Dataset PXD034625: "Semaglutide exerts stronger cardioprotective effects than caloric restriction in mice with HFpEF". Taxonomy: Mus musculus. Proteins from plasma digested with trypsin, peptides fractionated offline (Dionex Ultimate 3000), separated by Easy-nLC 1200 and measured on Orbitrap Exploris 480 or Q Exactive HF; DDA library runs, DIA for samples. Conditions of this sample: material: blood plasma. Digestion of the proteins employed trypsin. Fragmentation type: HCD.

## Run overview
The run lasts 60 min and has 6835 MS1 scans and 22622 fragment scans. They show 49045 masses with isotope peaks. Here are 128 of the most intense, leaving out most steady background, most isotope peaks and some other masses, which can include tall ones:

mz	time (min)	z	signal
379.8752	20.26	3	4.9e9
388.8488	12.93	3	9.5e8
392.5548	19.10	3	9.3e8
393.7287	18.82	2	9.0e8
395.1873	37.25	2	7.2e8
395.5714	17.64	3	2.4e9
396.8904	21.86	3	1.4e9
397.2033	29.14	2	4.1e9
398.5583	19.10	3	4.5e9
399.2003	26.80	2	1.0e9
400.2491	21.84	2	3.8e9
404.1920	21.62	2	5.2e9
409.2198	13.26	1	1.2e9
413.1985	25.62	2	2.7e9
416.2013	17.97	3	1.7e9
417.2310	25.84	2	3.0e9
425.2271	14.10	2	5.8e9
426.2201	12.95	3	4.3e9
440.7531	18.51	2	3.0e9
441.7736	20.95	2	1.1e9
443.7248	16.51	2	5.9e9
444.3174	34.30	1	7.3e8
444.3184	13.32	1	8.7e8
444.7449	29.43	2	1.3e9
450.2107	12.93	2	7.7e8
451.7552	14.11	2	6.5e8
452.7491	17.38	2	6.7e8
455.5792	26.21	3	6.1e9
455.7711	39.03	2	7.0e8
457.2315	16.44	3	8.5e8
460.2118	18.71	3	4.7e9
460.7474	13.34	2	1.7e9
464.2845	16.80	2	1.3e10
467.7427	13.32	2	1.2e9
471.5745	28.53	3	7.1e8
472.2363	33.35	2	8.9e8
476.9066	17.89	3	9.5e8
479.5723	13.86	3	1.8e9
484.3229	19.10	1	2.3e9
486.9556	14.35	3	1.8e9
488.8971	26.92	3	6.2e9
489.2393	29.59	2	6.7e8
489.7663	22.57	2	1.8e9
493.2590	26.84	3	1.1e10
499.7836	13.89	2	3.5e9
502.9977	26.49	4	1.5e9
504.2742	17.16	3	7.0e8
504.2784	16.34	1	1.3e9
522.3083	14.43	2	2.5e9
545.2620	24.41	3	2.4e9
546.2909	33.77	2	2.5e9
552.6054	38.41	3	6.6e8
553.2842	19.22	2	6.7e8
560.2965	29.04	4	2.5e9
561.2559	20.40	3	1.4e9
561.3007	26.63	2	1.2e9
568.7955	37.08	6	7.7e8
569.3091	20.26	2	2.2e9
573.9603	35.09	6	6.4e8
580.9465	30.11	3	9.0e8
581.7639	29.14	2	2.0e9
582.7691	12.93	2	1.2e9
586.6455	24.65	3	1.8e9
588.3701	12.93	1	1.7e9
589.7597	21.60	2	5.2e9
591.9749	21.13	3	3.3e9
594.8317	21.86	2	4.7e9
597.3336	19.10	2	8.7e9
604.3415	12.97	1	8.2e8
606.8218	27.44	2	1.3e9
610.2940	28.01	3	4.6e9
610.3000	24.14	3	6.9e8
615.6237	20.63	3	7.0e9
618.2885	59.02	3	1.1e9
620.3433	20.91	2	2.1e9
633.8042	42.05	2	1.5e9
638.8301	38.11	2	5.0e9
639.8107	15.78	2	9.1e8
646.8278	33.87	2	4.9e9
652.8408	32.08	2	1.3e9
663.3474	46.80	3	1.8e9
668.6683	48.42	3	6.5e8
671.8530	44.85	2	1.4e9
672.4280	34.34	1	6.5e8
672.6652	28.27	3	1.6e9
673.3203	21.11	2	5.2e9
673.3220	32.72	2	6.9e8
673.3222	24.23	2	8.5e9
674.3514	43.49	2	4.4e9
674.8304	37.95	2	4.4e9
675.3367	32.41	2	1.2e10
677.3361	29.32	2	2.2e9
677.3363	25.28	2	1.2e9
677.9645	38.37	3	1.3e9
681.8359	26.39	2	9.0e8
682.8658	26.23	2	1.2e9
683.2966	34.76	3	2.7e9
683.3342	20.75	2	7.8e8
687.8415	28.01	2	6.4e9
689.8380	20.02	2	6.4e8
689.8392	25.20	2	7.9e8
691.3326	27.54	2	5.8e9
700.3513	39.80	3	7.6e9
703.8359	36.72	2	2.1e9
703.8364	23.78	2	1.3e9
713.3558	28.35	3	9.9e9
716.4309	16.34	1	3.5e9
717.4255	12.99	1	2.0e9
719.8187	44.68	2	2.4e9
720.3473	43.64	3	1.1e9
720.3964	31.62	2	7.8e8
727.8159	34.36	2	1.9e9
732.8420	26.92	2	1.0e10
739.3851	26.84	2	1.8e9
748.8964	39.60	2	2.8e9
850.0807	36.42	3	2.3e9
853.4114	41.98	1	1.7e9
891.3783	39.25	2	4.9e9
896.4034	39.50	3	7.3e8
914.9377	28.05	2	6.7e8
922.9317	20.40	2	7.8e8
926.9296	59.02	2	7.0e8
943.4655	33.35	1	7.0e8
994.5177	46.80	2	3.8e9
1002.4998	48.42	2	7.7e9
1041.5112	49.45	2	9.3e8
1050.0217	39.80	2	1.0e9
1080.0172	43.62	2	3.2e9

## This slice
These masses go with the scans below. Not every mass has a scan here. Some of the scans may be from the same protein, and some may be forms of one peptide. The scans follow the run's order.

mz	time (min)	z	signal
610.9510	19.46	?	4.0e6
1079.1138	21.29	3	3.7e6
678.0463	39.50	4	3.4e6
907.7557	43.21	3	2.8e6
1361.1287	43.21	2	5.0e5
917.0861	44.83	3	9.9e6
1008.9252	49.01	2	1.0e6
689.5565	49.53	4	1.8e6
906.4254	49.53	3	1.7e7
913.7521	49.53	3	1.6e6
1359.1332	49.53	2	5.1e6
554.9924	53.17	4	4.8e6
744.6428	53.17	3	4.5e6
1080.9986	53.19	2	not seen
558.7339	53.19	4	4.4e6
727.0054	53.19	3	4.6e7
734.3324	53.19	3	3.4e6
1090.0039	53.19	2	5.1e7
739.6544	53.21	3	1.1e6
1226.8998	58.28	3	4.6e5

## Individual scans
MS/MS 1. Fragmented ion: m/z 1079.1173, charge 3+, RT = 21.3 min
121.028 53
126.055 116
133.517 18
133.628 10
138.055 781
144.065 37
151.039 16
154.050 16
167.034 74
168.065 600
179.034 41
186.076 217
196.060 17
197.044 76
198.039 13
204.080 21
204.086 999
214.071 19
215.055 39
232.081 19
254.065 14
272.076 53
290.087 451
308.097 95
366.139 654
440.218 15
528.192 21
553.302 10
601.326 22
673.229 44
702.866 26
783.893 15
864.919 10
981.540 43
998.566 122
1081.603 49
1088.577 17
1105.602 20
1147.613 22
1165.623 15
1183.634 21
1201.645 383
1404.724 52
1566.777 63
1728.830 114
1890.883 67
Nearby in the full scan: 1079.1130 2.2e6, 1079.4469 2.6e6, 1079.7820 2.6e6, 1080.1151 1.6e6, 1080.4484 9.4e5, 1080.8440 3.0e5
Putative peptide: YYLLKGN(HexNAc4Hex5NeuGc2)K
Conf.: 90%
From: a variant or close relative of Complement factor H (Cfh, P06909)
Fragment annotation: {"HexNAc fragment": 138.055, "HexNAc fragment": 144.065, "HexNAc-2H2O": 168.065, "HexNAc-H2O": 186.076, "HexNAc": 204.086, "NeuGc-H2O": 290.087, "NeuGc": 308.097, "HexHexNAc": 366.139, "b3": 440.218, "Hex2HexNAc": 528.192, "b4": 553.302, "Y1 2+": 601.326, "Y2 2+": 702.866, "Y3 2+": 783.893, "Y4 2+": 864.919, "Y0": 998.566, "Y1": 1201.645, "Y2": 1404.724, "Y3": 1566.777, "Y4": 1728.830, "Y5": 1890.883}

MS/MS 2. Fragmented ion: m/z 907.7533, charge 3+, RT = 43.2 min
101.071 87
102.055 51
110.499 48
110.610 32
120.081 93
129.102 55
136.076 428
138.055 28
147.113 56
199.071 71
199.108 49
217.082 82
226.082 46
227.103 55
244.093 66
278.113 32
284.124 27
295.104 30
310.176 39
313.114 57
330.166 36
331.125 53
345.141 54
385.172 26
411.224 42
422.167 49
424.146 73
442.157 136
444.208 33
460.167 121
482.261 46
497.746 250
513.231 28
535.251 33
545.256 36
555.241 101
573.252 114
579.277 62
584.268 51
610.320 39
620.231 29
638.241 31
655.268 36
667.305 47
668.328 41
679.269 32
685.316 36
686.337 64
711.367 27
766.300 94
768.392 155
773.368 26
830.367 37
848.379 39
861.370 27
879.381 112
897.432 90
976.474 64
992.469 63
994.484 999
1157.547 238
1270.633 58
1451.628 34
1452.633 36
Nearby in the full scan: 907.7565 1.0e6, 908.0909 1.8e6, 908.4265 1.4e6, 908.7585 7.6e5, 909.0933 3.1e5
Putative peptide: ENSEILSGSW(kyn)SEQLYPEGTQATYK
Conf.: 80%
From: Complement factor H (Cfh, P06909), if the peptide is right
Fragment annotation: {"Q immonium": 101.071, "a1": 102.055, "y1-H2O": 129.102, "Y immonium": 136.076, "y1": 147.113, "int SE-H2O": 199.071, "int PE-CO": 199.108, "int SE": 217.082, "b2-H2O": 226.082, "int PE": 227.103, "b2": 244.093, "int SW(kyn)": 278.113, "int PEG": 284.124, "y2": 310.176, "b3-H2O": 313.114, "int SEI": 330.166, "b3": 331.125, "int SEQ": 345.141, "int PEGT": 385.172, "y3": 411.224, "int SGSW(kyn)": 422.167, "b4-H2O": 442.157, "int NSEI": 444.208, "b4": 460.167, "y4": 482.261, "y9 2+": 497.746, "int PEGTQ": 513.231, "a5": 545.256, "b5-H2O": 555.241, "b5": 573.252, "y10 2+": 579.277, "int PEGTQA": 584.268, "y5": 610.320, "b6-H2O": 668.328, "b6": 686.337, "y6": 711.367, "y7": 768.392, "b7": 773.368, "y8": 897.432, "y9-H2O": 976.474, "y9": 994.484, "y10": 1157.547, "y11": 1270.633, "b13": 1451.628, "b13 13C": 1452.633}

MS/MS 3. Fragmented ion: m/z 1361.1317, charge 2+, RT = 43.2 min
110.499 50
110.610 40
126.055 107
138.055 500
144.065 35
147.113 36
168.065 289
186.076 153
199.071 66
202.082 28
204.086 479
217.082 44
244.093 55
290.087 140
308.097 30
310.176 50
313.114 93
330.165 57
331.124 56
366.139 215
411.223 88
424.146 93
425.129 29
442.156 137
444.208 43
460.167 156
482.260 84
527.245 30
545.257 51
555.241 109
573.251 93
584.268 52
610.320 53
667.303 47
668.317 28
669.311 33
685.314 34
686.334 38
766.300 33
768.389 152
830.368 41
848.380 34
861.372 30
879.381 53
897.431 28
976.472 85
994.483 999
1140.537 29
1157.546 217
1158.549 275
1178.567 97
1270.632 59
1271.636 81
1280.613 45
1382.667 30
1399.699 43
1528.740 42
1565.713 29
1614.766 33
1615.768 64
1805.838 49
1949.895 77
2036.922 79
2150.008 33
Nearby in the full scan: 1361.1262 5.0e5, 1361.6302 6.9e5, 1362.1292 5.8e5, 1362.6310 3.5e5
Putative peptide: ENSEILSGSW(kyn)SEQLYPEGTQATYK
Conf.: 85%
From: Complement factor H (Cfh, P06909)
Fragment annotation: {"y1": 147.113, "int SE-H2O": 199.071, "int NS": 202.082, "int SE": 217.082, "b2": 244.093, "y2": 310.176, "b3-H2O": 313.114, "int SEI": 330.165, "b3": 331.124, "y3": 411.223, "b4-H2O": 442.156, "int NSEI": 444.208, "b4": 460.167, "y4": 482.260, "a5": 545.257, "b5-H2O": 555.241, "b5": 573.251, "int PEGTQA": 584.268, "y5": 610.320, "b6-NH3": 669.311, "b6": 686.334, "y7": 768.389, "y8": 897.431, "y9-H2O": 976.472, "y9": 994.483, "y10": 1157.546, "y10 13C": 1158.549, "y11": 1270.632, "y11 13C": 1271.636, "y14": 1614.766, "y14 13C": 1615.768}

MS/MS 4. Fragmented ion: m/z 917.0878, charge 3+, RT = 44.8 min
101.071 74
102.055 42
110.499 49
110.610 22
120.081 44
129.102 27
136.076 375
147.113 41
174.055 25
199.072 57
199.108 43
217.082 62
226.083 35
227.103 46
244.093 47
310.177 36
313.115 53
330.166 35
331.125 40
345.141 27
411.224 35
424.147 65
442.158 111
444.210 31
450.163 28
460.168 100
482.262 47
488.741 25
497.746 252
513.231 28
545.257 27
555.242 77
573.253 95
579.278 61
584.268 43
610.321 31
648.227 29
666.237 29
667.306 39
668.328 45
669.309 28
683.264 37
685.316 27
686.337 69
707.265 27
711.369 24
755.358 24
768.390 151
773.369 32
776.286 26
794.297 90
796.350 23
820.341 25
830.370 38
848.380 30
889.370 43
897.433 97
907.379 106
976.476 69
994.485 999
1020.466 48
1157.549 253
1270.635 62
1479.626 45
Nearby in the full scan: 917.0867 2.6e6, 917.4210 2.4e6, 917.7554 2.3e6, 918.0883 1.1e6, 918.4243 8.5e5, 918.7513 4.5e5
Relative to scan 3, this peptide measures about 27.99 Da heavier. Recurring here: that scan's y3, y4, y5, y7, y8, y9, y10 and y11.
Putative peptide: ENSEILSGSW(diox)SEQLYPEGTQATYK
Conf.: 80%
From: Complement factor H (Cfh, P06909), if the peptide is right
Fragment annotation: {"Q immonium": 101.071, "a1": 102.055, "y1-H2O": 129.102, "Y immonium": 136.076, "y1": 147.113, "int SE-H2O": 199.072, "int PE-CO": 199.108, "int SE": 217.082, "b2-H2O": 226.083, "int PE": 227.103, "b2": 244.093, "y2": 310.177, "b3-H2O": 313.115, "int SEI": 330.166, "b3": 331.125, "int SEQ": 345.141, "y3": 411.224, "b4-H2O": 442.158, "int NSEI": 444.210, "int SGSW(diox)": 450.163, "b4": 460.168, "y4": 482.262, "y9-H2O 2+": 488.741, "y9 2+": 497.746, "int PEGTQ": 513.231, "a5": 545.257, "b5-H2O": 555.242, "b5": 573.253, "y10 2+": 579.278, "int PEGTQA": 584.268, "y5": 610.321, "b6-H2O": 668.328, "b6-NH3": 669.309, "b6": 686.337, "y6": 711.369, "b7-H2O": 755.358, "y7": 768.390, "b7": 773.369, "y8": 897.433, "y9-H2O": 976.476, "y9": 994.485, "y10": 1157.549, "y11": 1270.635, "b13": 1479.626}

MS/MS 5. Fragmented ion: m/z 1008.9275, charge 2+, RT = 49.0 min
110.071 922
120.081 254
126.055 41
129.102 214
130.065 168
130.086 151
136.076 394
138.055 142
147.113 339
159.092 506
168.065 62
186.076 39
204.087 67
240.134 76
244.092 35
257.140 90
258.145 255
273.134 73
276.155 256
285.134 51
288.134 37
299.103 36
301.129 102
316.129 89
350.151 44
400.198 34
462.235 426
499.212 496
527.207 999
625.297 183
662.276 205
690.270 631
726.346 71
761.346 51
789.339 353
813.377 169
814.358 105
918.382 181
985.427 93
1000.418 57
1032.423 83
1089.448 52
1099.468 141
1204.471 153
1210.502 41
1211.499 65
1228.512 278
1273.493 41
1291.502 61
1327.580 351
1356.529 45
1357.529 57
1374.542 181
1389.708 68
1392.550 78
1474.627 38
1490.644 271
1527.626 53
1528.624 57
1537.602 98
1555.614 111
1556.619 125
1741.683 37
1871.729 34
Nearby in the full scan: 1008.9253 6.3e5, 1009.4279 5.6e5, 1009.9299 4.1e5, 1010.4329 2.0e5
Putative peptide: C(pyrocam)VFHYVENGDSTYWEK
Conf.: 70%
From: a variant or close relative of Complement factor H (Cfh, P06909), if the peptide is right
Fragment annotation: {"H immonium": 110.071, "F immonium": 120.081, "y1-H2O": 129.102, "y1-NH3": 130.086, "Y immonium": 136.076, "y1": 147.113, "W immonium": 159.092, "int EN": 244.092, "int FH-CO": 257.140, "y2-H2O": 258.145, "int HY-CO": 273.134, "y2": 276.155, "int FH": 285.134, "int WE-CO": 288.134, "int HY": 301.129, "int WE": 316.129, "int YW": 350.151, "int HYV": 400.198, "y3": 462.235, "a4": 499.212, "b4": 527.207, "y4": 625.297, "a5": 662.276, "b5": 690.270, "y5": 726.346, "a6": 761.346, "b6": 789.339, "y6": 813.377, "y13 2+": 814.358, "b7": 918.382, "y8": 985.427, "parent-NH3 2+": 1000.418, "b8": 1032.423, "b9": 1089.448, "y9": 1099.468, "b10": 1204.471, "y10-H2O": 1210.502, "y10": 1228.512, "b11-H2O": 1273.493, "b11": 1291.502, "y11": 1327.580, "b12-H2O": 1374.542, "b12": 1392.550, "y12": 1490.644, "a13": 1527.626, "a13 13C": 1528.624, "b13-H2O": 1537.602, "b13": 1555.614, "b13 13C": 1556.619, "b14": 1741.683}

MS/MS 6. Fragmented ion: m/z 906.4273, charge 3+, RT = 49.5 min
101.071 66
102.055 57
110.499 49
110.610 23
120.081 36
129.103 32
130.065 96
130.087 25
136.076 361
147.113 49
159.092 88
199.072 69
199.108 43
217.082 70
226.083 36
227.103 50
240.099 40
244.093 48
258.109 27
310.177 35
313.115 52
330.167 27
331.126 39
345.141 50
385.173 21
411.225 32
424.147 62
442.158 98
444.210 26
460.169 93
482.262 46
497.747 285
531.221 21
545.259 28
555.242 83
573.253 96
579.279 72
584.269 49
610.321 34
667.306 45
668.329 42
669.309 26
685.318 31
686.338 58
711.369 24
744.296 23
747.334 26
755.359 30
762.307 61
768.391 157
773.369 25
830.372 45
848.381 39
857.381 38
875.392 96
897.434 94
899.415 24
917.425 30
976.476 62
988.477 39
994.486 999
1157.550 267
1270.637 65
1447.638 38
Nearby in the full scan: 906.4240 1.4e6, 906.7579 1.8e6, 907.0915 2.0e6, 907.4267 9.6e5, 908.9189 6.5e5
Against scan 3, this peptide measures about 3.99 Da lighter. The peaks in common include scan 3's y3, y4, y5, y7, y8, y9, y10 and y11.
Putative peptide: ENSEILSGSWSEQLYPEGTQATYK
Conf.: 99%
From: Complement factor H (Cfh, P06909)
Fragment annotation: {"Q immonium": 101.071, "a1": 102.055, "y1-H2O": 129.103, "y1-NH3": 130.087, "Y immonium": 136.076, "y1": 147.113, "W immonium": 159.092, "int SE-H2O": 199.072, "int PE-CO": 199.108, "int SE": 217.082, "b2-H2O": 226.083, "int PE": 227.103, "int EQ-H2O": 240.099, "b2": 244.093, "int EQ": 258.109, "y2": 310.177, "b3-H2O": 313.115, "int SEI": 330.167, "b3": 331.126, "int SEQ": 345.141, "int PEGT": 385.173, "y3": 411.225, "b4-H2O": 442.158, "int NSEI": 444.210, "b4": 460.169, "y4": 482.262, "y9 2+": 497.747, "int WSEQ": 531.221, "a5": 545.259, "b5-H2O": 555.242, "b5": 573.253, "y10 2+": 579.279, "int PEGTQA": 584.269, "y5": 610.321, "b6-H2O": 668.329, "b6-NH3": 669.309, "b6": 686.338, "y6": 711.369, "b7-H2O": 755.359, "y7": 768.391, "b7": 773.369, "y8": 897.434, "b9-H2O": 899.415, "b9": 917.425, "y9-H2O": 976.476, "y9": 994.486, "y10": 1157.550, "y11": 1270.637, "b13": 1447.638}

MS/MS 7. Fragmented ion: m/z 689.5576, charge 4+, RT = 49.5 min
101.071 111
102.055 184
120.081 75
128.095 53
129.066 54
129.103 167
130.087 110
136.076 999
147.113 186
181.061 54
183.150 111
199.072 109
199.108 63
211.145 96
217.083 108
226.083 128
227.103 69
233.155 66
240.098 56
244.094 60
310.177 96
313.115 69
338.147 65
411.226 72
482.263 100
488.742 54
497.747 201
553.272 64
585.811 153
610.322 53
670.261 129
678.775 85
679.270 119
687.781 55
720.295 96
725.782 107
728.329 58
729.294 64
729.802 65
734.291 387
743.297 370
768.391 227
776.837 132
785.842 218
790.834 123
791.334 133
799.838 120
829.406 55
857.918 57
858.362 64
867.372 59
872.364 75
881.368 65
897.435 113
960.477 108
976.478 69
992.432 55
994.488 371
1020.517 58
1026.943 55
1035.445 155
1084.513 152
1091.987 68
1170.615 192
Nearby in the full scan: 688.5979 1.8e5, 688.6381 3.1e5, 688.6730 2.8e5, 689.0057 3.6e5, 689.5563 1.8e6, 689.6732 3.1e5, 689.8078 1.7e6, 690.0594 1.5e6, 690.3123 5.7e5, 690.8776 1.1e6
Putative peptide: ENSEILSGSWSEQLYPEGTQATYK, carrying a calcium ion in place of two protons (+37.947 Da) at an undetermined site
Conf.: 40%
From: Complement factor H (Cfh, P06909), if the peptide is right
Fragment annotation: {"Q immonium": 101.071, "a1": 102.055, "y1-H2O": 129.103, "y1-NH3": 130.087, "Y immonium": 136.076, "y1": 147.113, "int SE-H2O": 199.072, "int PE-CO": 199.108, "int SE": 217.083, "b2-H2O": 226.083, "int PE": 227.103, "b2": 244.094, "y2": 310.177, "b3-H2O": 313.115, "y3": 411.226, "y4": 482.263, "y9-H2O 2+": 488.742, "y9 2+": 497.747, "y5": 610.322, "y7": 768.391, "y8": 897.435, "y9-H2O": 976.478, "y9": 994.488, "y18 2+": 1035.445, "y19 2+": 1091.987}

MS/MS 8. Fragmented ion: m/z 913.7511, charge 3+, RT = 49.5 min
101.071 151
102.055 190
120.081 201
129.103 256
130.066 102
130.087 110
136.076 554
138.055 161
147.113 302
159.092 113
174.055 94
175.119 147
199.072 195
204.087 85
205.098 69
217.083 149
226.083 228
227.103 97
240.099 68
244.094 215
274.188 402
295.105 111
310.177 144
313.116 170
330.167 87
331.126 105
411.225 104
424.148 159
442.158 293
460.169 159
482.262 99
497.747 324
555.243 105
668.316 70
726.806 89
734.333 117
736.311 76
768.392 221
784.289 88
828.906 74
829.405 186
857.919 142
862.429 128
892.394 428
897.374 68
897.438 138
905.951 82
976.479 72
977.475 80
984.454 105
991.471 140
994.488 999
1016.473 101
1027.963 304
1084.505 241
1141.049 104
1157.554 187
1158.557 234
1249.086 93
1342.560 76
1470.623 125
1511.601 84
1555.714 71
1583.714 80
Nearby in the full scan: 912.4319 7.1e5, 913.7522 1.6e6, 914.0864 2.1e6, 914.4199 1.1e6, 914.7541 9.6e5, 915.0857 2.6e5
Putative peptide: ENSEILSGSWSEQLYPEGTQATYK + a sodium ion in place of a proton (+21.982 Da) (site open)
Conf.: 40%
From: Complement factor H (Cfh, P06909), if the peptide is right
Fragment annotation: {"Q immonium": 101.071, "a1": 102.055, "y1-H2O": 129.103, "y1-NH3": 130.087, "Y immonium": 136.076, "y1": 147.113, "W immonium": 159.092, "int SE-H2O": 199.072, "int SE": 217.083, "b2-H2O": 226.083, "int PE": 227.103, "b2": 244.094, "y2": 310.177, "b3-H2O": 313.116, "int SEI": 330.167, "b3": 331.126, "y3": 411.225, "b4-H2O": 442.158, "b4": 460.169, "y4": 482.262, "y9 2+": 497.747, "b5-H2O": 555.243, "y7": 768.392, "y8": 897.438, "y9-H2O": 976.479, "y9-H2O 13C": 977.475, "y9": 994.488, "y10": 1157.554, "y10 13C": 1158.557}

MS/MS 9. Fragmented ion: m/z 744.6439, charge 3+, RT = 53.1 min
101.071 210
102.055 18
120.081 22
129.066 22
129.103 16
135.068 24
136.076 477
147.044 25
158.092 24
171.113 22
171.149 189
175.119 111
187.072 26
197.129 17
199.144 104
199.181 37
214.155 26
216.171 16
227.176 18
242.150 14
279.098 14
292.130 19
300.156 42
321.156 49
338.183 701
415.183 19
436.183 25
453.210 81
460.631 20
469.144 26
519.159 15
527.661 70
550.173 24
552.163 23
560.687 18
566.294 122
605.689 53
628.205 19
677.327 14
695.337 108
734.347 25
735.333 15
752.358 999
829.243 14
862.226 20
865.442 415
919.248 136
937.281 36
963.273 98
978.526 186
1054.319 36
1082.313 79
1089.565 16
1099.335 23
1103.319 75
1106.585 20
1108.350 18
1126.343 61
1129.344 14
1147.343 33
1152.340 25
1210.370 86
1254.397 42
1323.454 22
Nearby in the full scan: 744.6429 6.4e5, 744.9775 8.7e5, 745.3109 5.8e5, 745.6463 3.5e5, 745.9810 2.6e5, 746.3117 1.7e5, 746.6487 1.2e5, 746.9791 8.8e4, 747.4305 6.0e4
Putative peptide: VVYTC(cam)DDGYQLLGEIDYR and an iron(III) ion in place of three protons (+52.911 Da), position not fixed by the fragments
Conf.: 90%
From: Complement factor H (Cfh, P06909)
Fragment annotation: {"Q immonium": 101.071, "E immonium": 102.055, "Y immonium": 136.076, "y1-NH3": 158.092, "int LG": 171.113, "a2": 171.149, "y1": 175.119, "int GE": 187.072, "b2": 199.144, "int LL-CO": 199.181, "int QL-CO": 214.155, "int LL": 227.176, "int QL": 242.150, "int DY": 279.098, "int YQ": 292.130, "int LGE": 300.156, "y2-NH3": 321.156, "y2": 338.183, "int GEID": 415.183, "y3-NH3": 436.183, "y3": 453.210, "y4": 566.294, "y5-H2O": 677.327, "y5": 695.337, "y6-H2O": 734.347, "y6-NH3": 735.333, "y6": 752.358, "y7": 865.442, "b8": 963.273, "y8": 978.526, "y9-NH3": 1089.565, "y9": 1106.585, "b9": 1126.343, "b10": 1254.397}

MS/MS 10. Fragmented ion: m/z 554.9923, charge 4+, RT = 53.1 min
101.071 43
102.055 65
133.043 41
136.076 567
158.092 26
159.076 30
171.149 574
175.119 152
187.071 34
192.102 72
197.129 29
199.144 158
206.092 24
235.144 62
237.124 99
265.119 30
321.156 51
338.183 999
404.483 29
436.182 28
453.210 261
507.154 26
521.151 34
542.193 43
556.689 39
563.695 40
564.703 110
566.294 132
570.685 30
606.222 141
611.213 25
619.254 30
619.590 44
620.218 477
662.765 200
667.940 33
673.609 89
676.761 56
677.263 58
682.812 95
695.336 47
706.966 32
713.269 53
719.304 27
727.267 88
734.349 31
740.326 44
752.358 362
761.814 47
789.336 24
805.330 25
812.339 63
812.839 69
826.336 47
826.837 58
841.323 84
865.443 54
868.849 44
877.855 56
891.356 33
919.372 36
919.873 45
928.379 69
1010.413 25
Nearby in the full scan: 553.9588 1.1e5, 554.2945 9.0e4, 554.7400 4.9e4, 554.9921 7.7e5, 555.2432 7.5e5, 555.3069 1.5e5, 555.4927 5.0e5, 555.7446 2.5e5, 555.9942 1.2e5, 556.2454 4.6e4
Against scan 9, the neutral mass is about 14.97 Da lighter. Recurring here: scan 9's b2, y1, y2, y3, y4, y5, y6 and y7.
Putative peptide: VVYTC(cam)DDGYQLLGEIDYR + a calcium ion in place of two protons (+37.947 Da) (site open)
Conf.: 90%
From: Complement factor H (Cfh, P06909)
Fragment annotation: {"Q immonium": 101.071, "E immonium": 102.055, "C(cam) immonium": 133.043, "Y immonium": 136.076, "y1-NH3": 158.092, "int GE-CO": 159.076, "a2": 171.149, "y1": 175.119, "int GE": 187.071, "b2": 199.144, "int YT-CO": 237.124, "int YT": 265.119, "y2-NH3": 321.156, "y2": 338.183, "y3-NH3": 436.182, "y3": 453.210, "y4": 566.294, "y5": 695.336, "y6-H2O": 734.349, "y12 2+": 740.326, "y6": 752.358, "y7": 865.443, "y14-H2O 2+": 868.849, "y14 2+": 877.855, "y15-H2O 2+": 919.372, "y15-NH3 2+": 919.873, "y15 2+": 928.379}

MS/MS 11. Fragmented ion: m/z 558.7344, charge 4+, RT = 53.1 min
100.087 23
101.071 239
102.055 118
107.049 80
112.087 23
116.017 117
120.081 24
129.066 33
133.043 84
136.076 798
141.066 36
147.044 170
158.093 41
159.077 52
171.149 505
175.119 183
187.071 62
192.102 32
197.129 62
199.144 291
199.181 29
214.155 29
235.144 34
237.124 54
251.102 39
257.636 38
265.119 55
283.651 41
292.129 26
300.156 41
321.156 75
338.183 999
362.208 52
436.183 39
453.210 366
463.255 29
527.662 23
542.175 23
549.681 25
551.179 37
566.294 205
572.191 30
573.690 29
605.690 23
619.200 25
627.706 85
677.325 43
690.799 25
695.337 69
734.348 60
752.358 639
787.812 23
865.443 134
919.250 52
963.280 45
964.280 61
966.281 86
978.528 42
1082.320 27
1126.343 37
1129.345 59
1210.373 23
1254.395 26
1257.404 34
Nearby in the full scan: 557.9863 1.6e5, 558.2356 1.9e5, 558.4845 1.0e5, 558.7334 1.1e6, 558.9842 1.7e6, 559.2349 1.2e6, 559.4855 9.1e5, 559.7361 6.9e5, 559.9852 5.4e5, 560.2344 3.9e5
The same neutral mass as scan 9, in a different charge state and at about the same time. Recurring here: scan 9's y1, y2, y3, y4, y5, y6, y7 and y8.
Putative peptide: VVYTC(cam)DDGYQLLGEIDYR + an iron(III) ion in place of three protons (+52.911 Da) (site open)
Conf.: 90%
From: Complement factor H (Cfh, P06909)
Fragment annotation: {"Q immonium": 101.071, "E immonium": 102.055, "R-NH3 immonium": 112.087, "C(cam) immonium": 133.043, "Y immonium": 136.076, "y1-NH3": 158.093, "int GE-CO": 159.077, "a2": 171.149, "y1": 175.119, "int GE": 187.071, "b2": 199.144, "int YT-CO": 237.124, "int YT": 265.119, "y4 2+": 283.651, "int YQ": 292.129, "int LGE": 300.156, "y2-NH3": 321.156, "y2": 338.183, "b3": 362.208, "y3-NH3": 436.183, "y3": 453.210, "b4": 463.255, "y4": 566.294, "y5-H2O": 677.325, "y5": 695.337, "y6-H2O": 734.348, "y6": 752.358, "y7": 865.443, "b8": 963.280, "y8": 978.528, "b9": 1126.343, "b10": 1254.395}

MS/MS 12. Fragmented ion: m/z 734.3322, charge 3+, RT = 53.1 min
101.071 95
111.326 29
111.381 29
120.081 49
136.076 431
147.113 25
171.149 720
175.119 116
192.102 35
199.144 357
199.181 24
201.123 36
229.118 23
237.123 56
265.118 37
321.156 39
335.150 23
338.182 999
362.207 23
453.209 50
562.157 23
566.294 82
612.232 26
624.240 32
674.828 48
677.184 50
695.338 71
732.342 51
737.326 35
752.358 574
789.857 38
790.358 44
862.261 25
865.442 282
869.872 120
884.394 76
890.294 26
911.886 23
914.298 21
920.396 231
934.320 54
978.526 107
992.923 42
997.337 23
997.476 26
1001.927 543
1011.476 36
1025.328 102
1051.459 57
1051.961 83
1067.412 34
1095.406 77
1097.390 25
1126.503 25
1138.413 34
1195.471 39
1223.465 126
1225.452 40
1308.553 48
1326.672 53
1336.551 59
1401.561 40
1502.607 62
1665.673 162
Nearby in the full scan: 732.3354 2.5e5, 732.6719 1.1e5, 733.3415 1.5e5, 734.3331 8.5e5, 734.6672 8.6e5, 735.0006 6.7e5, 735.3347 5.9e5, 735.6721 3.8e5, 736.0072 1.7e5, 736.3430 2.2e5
Relative to scan 10, this peptide measures about 15.97 Da lighter. Shared peaks include that scan's b2, y1, y2, y3, y4, y5, y6 and y7. Shifted by that mass, divided by the ion's charge: that scan's y12 2+ to 732.342, y14 2+ to 869.872, y15 2+ to 920.396.
Putative peptide: VVYTC(cam)DDGYQLLGEIDYR + a sodium ion in place of a proton (+21.982 Da) (site open)
Conf.: 90%
From: Complement factor H (Cfh, P06909)
Fragment annotation: {"Q immonium": 101.071, "Y immonium": 136.076, "a2": 171.149, "y1": 175.119, "b2": 199.144, "int ID-CO": 201.123, "int ID": 229.118, "int YT-CO": 237.123, "int YT": 265.118, "y2-NH3": 321.156, "y2": 338.182, "b3": 362.207, "y3": 453.209, "y4": 566.294, "y5": 695.338, "y12 2+": 732.342, "y6": 752.358, "y13 2+": 789.857, "y13 2+ 13C": 790.358, "y7": 865.442, "y14 2+": 869.872, "y15-NH3 2+": 911.886, "y15 2+": 920.396, "y8": 978.526, "y16-H2O 2+": 992.923, "y16 2+": 1001.927, "y17 2+": 1051.459, "y17 2+ 13C": 1051.961, "a9": 1067.412, "b9": 1095.406, "a10": 1195.471, "b10": 1223.465, "a11": 1308.553, "y11": 1326.672, "b11": 1336.551}

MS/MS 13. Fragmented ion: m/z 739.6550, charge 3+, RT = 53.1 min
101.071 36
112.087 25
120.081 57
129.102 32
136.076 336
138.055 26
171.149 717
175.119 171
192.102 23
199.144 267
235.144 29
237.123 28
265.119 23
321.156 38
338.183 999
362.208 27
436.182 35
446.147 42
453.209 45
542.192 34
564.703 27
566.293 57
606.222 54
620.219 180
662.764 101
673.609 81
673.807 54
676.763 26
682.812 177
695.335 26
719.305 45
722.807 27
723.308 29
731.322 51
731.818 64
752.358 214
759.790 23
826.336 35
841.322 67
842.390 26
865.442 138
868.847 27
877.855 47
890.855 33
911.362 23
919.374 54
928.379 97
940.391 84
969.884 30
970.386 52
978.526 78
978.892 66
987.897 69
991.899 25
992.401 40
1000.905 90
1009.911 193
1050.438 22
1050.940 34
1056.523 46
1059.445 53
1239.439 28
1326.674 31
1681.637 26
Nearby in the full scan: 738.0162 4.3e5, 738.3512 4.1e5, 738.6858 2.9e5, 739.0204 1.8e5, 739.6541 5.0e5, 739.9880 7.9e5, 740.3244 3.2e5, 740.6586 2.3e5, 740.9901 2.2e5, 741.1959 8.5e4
Same neutral mass as scan 10, at another charge and at about the same time. A modification may sit on another residue here, which would move the fragments between the two sites. Shared peaks include that scan's y2, y3, y4, y5, y6, y7, y14 2+ and y15 2+.
Putative peptide: VVYTC(cam)DDGYQLLGEIDYR, carrying a calcium ion in place of two protons (+37.947 Da) at an undetermined site
Conf.: 90%
From: Complement factor H (Cfh, P06909)
Fragment annotation: {"Q immonium": 101.071, "R-NH3 immonium": 112.087, "Y immonium": 136.076, "a2": 171.149, "y1": 175.119, "b2": 199.144, "int YT-CO": 237.123, "int YT": 265.119, "y2-NH3": 321.156, "y2": 338.183, "b3": 362.208, "y3-NH3": 436.182, "y3": 453.209, "y4": 566.293, "y16 3+": 673.609, "y5": 695.335, "y6": 752.358, "y7": 865.442, "y14-H2O 2+": 868.847, "y14 2+": 877.855, "y15-H2O 2+": 919.374, "y15 2+": 928.379, "y8": 978.526, "y16-H2O 2+": 1000.905, "y16 2+": 1009.911, "y17-H2O 2+": 1050.438, "y17-NH3 2+": 1050.940, "y17 2+": 1059.445, "b10": 1239.439, "y11": 1326.674}

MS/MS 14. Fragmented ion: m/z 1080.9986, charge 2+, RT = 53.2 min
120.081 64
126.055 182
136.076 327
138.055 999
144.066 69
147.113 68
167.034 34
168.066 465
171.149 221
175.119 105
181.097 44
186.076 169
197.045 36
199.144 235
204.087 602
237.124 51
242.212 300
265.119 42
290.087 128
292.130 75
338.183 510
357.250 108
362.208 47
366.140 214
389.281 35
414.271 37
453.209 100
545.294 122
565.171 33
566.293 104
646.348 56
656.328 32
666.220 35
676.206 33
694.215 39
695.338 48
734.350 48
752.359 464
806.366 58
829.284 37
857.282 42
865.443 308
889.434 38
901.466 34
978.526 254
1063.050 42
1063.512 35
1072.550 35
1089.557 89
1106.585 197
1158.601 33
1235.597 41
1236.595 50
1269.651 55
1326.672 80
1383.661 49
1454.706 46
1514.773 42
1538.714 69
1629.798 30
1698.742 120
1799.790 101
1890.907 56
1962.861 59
Putative peptide: VVYTC(cam)DD(-h2o)GYQLLGEIDYR
Conf.: 45%
Competing matches: VVYTC(cam)D(-h2o)DGYQLLGEIDYR (prob. 45%)
Too few site-determining ions to place the modification firmly.
From: Complement factor H (Cfh, P06909)
Fragment annotation under the best match: {"Y immonium": 136.076, "a2": 171.149, "y1": 175.119, "b2": 199.144, "int YT-CO": 237.124, "int YT": 265.119, "int YQ": 292.130, "y2": 338.183, "b3": 362.208, "y3": 453.209, "y4": 566.293, "y5": 695.338, "y6-H2O": 734.350, "y6": 752.359, "y7": 865.443, "y8": 978.526, "y9-NH3": 1089.557, "y9": 1106.585, "y10": 1269.651, "y11": 1326.672, "y13": 1538.714, "y14": 1698.742, "y15": 1799.790, "y16": 1962.861}

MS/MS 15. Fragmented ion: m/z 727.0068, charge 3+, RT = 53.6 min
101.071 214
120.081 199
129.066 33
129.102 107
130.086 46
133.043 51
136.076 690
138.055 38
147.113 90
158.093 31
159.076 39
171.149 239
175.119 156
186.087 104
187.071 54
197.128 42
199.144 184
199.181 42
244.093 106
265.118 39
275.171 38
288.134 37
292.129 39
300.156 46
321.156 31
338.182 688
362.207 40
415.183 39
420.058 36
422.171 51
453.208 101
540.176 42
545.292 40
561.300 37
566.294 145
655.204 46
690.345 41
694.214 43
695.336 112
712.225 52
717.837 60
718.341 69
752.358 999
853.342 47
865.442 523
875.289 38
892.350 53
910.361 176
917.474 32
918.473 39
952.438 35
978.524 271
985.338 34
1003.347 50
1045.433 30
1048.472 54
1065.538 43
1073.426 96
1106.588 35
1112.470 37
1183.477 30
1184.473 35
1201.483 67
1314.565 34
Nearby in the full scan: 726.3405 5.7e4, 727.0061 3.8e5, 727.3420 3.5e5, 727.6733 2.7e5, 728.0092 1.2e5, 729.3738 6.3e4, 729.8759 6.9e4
Relative to scan 12, the neutral mass is about 21.98 Da lighter. Recurring here: scan 12's y1, y2, y3, y4, y5, y6, y7 and y8. Moved by the same mass: that scan's b9 to 1073.426, b10 to 1201.483, b11 to 1314.565.
Putative peptide: VVYTC(cam)DDGYQLLGEIDYR
Conf.: 99%
From: Complement factor H (Cfh, P06909)
Fragment annotation: {"Q immonium": 101.071, "C(cam) immonium": 133.043, "Y immonium": 136.076, "y1-NH3": 158.093, "int GE-CO": 159.076, "a2": 171.149, "y1": 175.119, "int GE": 187.071, "b2": 199.144, "int YT": 265.118, "int YQ": 292.129, "int LGE": 300.156, "y2-NH3": 321.156, "y2": 338.182, "b3": 362.207, "int GEID": 415.183, "y3": 453.208, "int YTC(cam)D": 540.176, "y4": 566.294, "y5": 695.336, "y6": 752.358, "b7": 853.342, "y7": 865.442, "b8-H2O": 892.350, "b8": 910.361, "y8": 978.524, "a9": 1045.433, "b9": 1073.426, "y9": 1106.588, "b10-H2O": 1183.477, "b10-H2O 13C": 1184.473, "b10": 1201.483, "b11": 1314.565}

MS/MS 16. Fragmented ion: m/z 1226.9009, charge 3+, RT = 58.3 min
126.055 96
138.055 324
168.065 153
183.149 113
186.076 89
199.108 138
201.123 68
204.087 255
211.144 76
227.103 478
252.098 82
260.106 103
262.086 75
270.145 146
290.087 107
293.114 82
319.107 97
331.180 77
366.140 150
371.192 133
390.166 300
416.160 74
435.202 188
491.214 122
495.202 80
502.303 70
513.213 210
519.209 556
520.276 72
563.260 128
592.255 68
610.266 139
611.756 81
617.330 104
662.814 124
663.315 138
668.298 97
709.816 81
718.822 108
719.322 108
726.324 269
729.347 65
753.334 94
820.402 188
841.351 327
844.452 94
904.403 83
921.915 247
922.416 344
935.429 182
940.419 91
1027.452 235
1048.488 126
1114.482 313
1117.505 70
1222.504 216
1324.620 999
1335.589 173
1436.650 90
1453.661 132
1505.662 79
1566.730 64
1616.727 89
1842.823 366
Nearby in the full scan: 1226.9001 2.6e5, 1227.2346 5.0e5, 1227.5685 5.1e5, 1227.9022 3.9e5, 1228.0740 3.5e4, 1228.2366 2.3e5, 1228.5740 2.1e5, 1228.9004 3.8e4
Putative peptide: TC(cam)GPPPPIDN(deam)GDITSLSLPEYEPLSSVDYQC(cam)QK
Conf.: 95%
From: a variant or close relative of Complement factor H (Cfh, P06909)
Fragment annotation: {"int PI-CO": 183.149, "int PE-CO": 199.108, "int SL": 201.123, "int PI": 211.144, "int PE": 227.103, "b2": 262.086, "int EY": 293.114, "b3": 319.107, "int PEY": 390.166, "b4": 416.160, "y3": 435.202, "b5-H2O": 495.202, "int PPPPI": 502.303, "b5": 513.213, "int PEYE": 519.209, "int PPPID": 520.276, "y4": 563.260, "b6-H2O": 592.255, "b6": 610.266, "int PPPPID": 617.330, "y11 2+": 662.814, "y11 2+ 13C": 663.315, "y12-NH3 2+": 718.822, "y12-NH3 2+ 13C": 719.322, "y5": 726.324, "int PEYEPL": 729.347, "b8": 820.402, "y6": 841.351, "y15 2+": 921.915, "y7-H2O": 922.416, "b9": 935.429, "y7": 940.419, "y8": 1027.452, "y9": 1114.482, "b12": 1222.504, "y11": 1324.620, "b13": 1335.589, "y12": 1453.661, "b15-H2O": 1505.662, "y13": 1616.727, "y15": 1842.823}

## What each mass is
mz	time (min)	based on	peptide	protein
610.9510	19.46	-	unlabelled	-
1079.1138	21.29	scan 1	YYLLKGN(HexNAc4Hex5NeuGc2)K	a variant or close relative of Cfh
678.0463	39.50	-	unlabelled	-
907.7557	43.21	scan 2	ENSEILSGSW(kyn)SEQLYPEGTQATYK (uncertain)	Cfh, if the peptide is right
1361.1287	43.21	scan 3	ENSEILSGSW(kyn)SEQLYPEGTQATYK	Cfh
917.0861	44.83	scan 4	ENSEILSGSW(diox)SEQLYPEGTQATYK (uncertain)	Cfh, if the peptide is right
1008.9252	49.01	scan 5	C(pyrocam)VFHYVENGDSTYWEK (uncertain)	a variant or close relative of Cfh, if the peptide is right
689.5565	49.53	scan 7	ENSEILSGSWSEQLYPEGTQATYK, carrying a calcium ion in place of two protons (+37.947 Da) at an undetermined site (only a guess)	Cfh, if the peptide is right
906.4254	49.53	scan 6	ENSEILSGSWSEQLYPEGTQATYK	Cfh
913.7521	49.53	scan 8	ENSEILSGSWSEQLYPEGTQATYK, carrying a sodium ion in place of a proton (+21.982 Da) at an undetermined site (only a guess)	Cfh, if the peptide is right
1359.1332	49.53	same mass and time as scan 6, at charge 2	ENSEILSGSWSEQLYPEGTQATYK	Cfh
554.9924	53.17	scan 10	VVYTC(cam)DDGYQLLGEIDYR + a calcium ion in place of two protons (+37.947 Da) (site open)	Cfh
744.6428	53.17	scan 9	VVYTC(cam)DDGYQLLGEIDYR plus an iron(III) ion in place of three protons (+52.911 Da), site not determined	Cfh
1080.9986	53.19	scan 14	VVYTC(cam)DD(-h2o)GYQLLGEIDYR (site uncertain)	Cfh
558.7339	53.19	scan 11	VVYTC(cam)DDGYQLLGEIDYR with an iron(III) ion in place of three protons (+52.911 Da) (unlocalised)	Cfh
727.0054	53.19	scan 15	VVYTC(cam)DDGYQLLGEIDYR	Cfh
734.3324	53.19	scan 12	VVYTC(cam)DDGYQLLGEIDYR plus a sodium ion in place of a proton (+21.982 Da), site not determined	Cfh
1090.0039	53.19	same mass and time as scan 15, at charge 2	VVYTC(cam)DDGYQLLGEIDYR	Cfh
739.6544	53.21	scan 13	VVYTC(cam)DDGYQLLGEIDYR plus a calcium ion in place of two protons (+37.947 Da), site not determined	Cfh
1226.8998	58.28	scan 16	TC(cam)GPPPPIDN(deam)GDITSLSLPEYEPLSSVDYQC(cam)QK	a variant or close relative of Cfh

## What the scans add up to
- Scans 1, 3, 6, 9, 10, 11, 12, 13, 14, 15 and 16: 4 peptides of Complement factor H (Cfh, P06909) or of its close relatives. Scans 2, 4, 5, 7 and 8 may belong here too.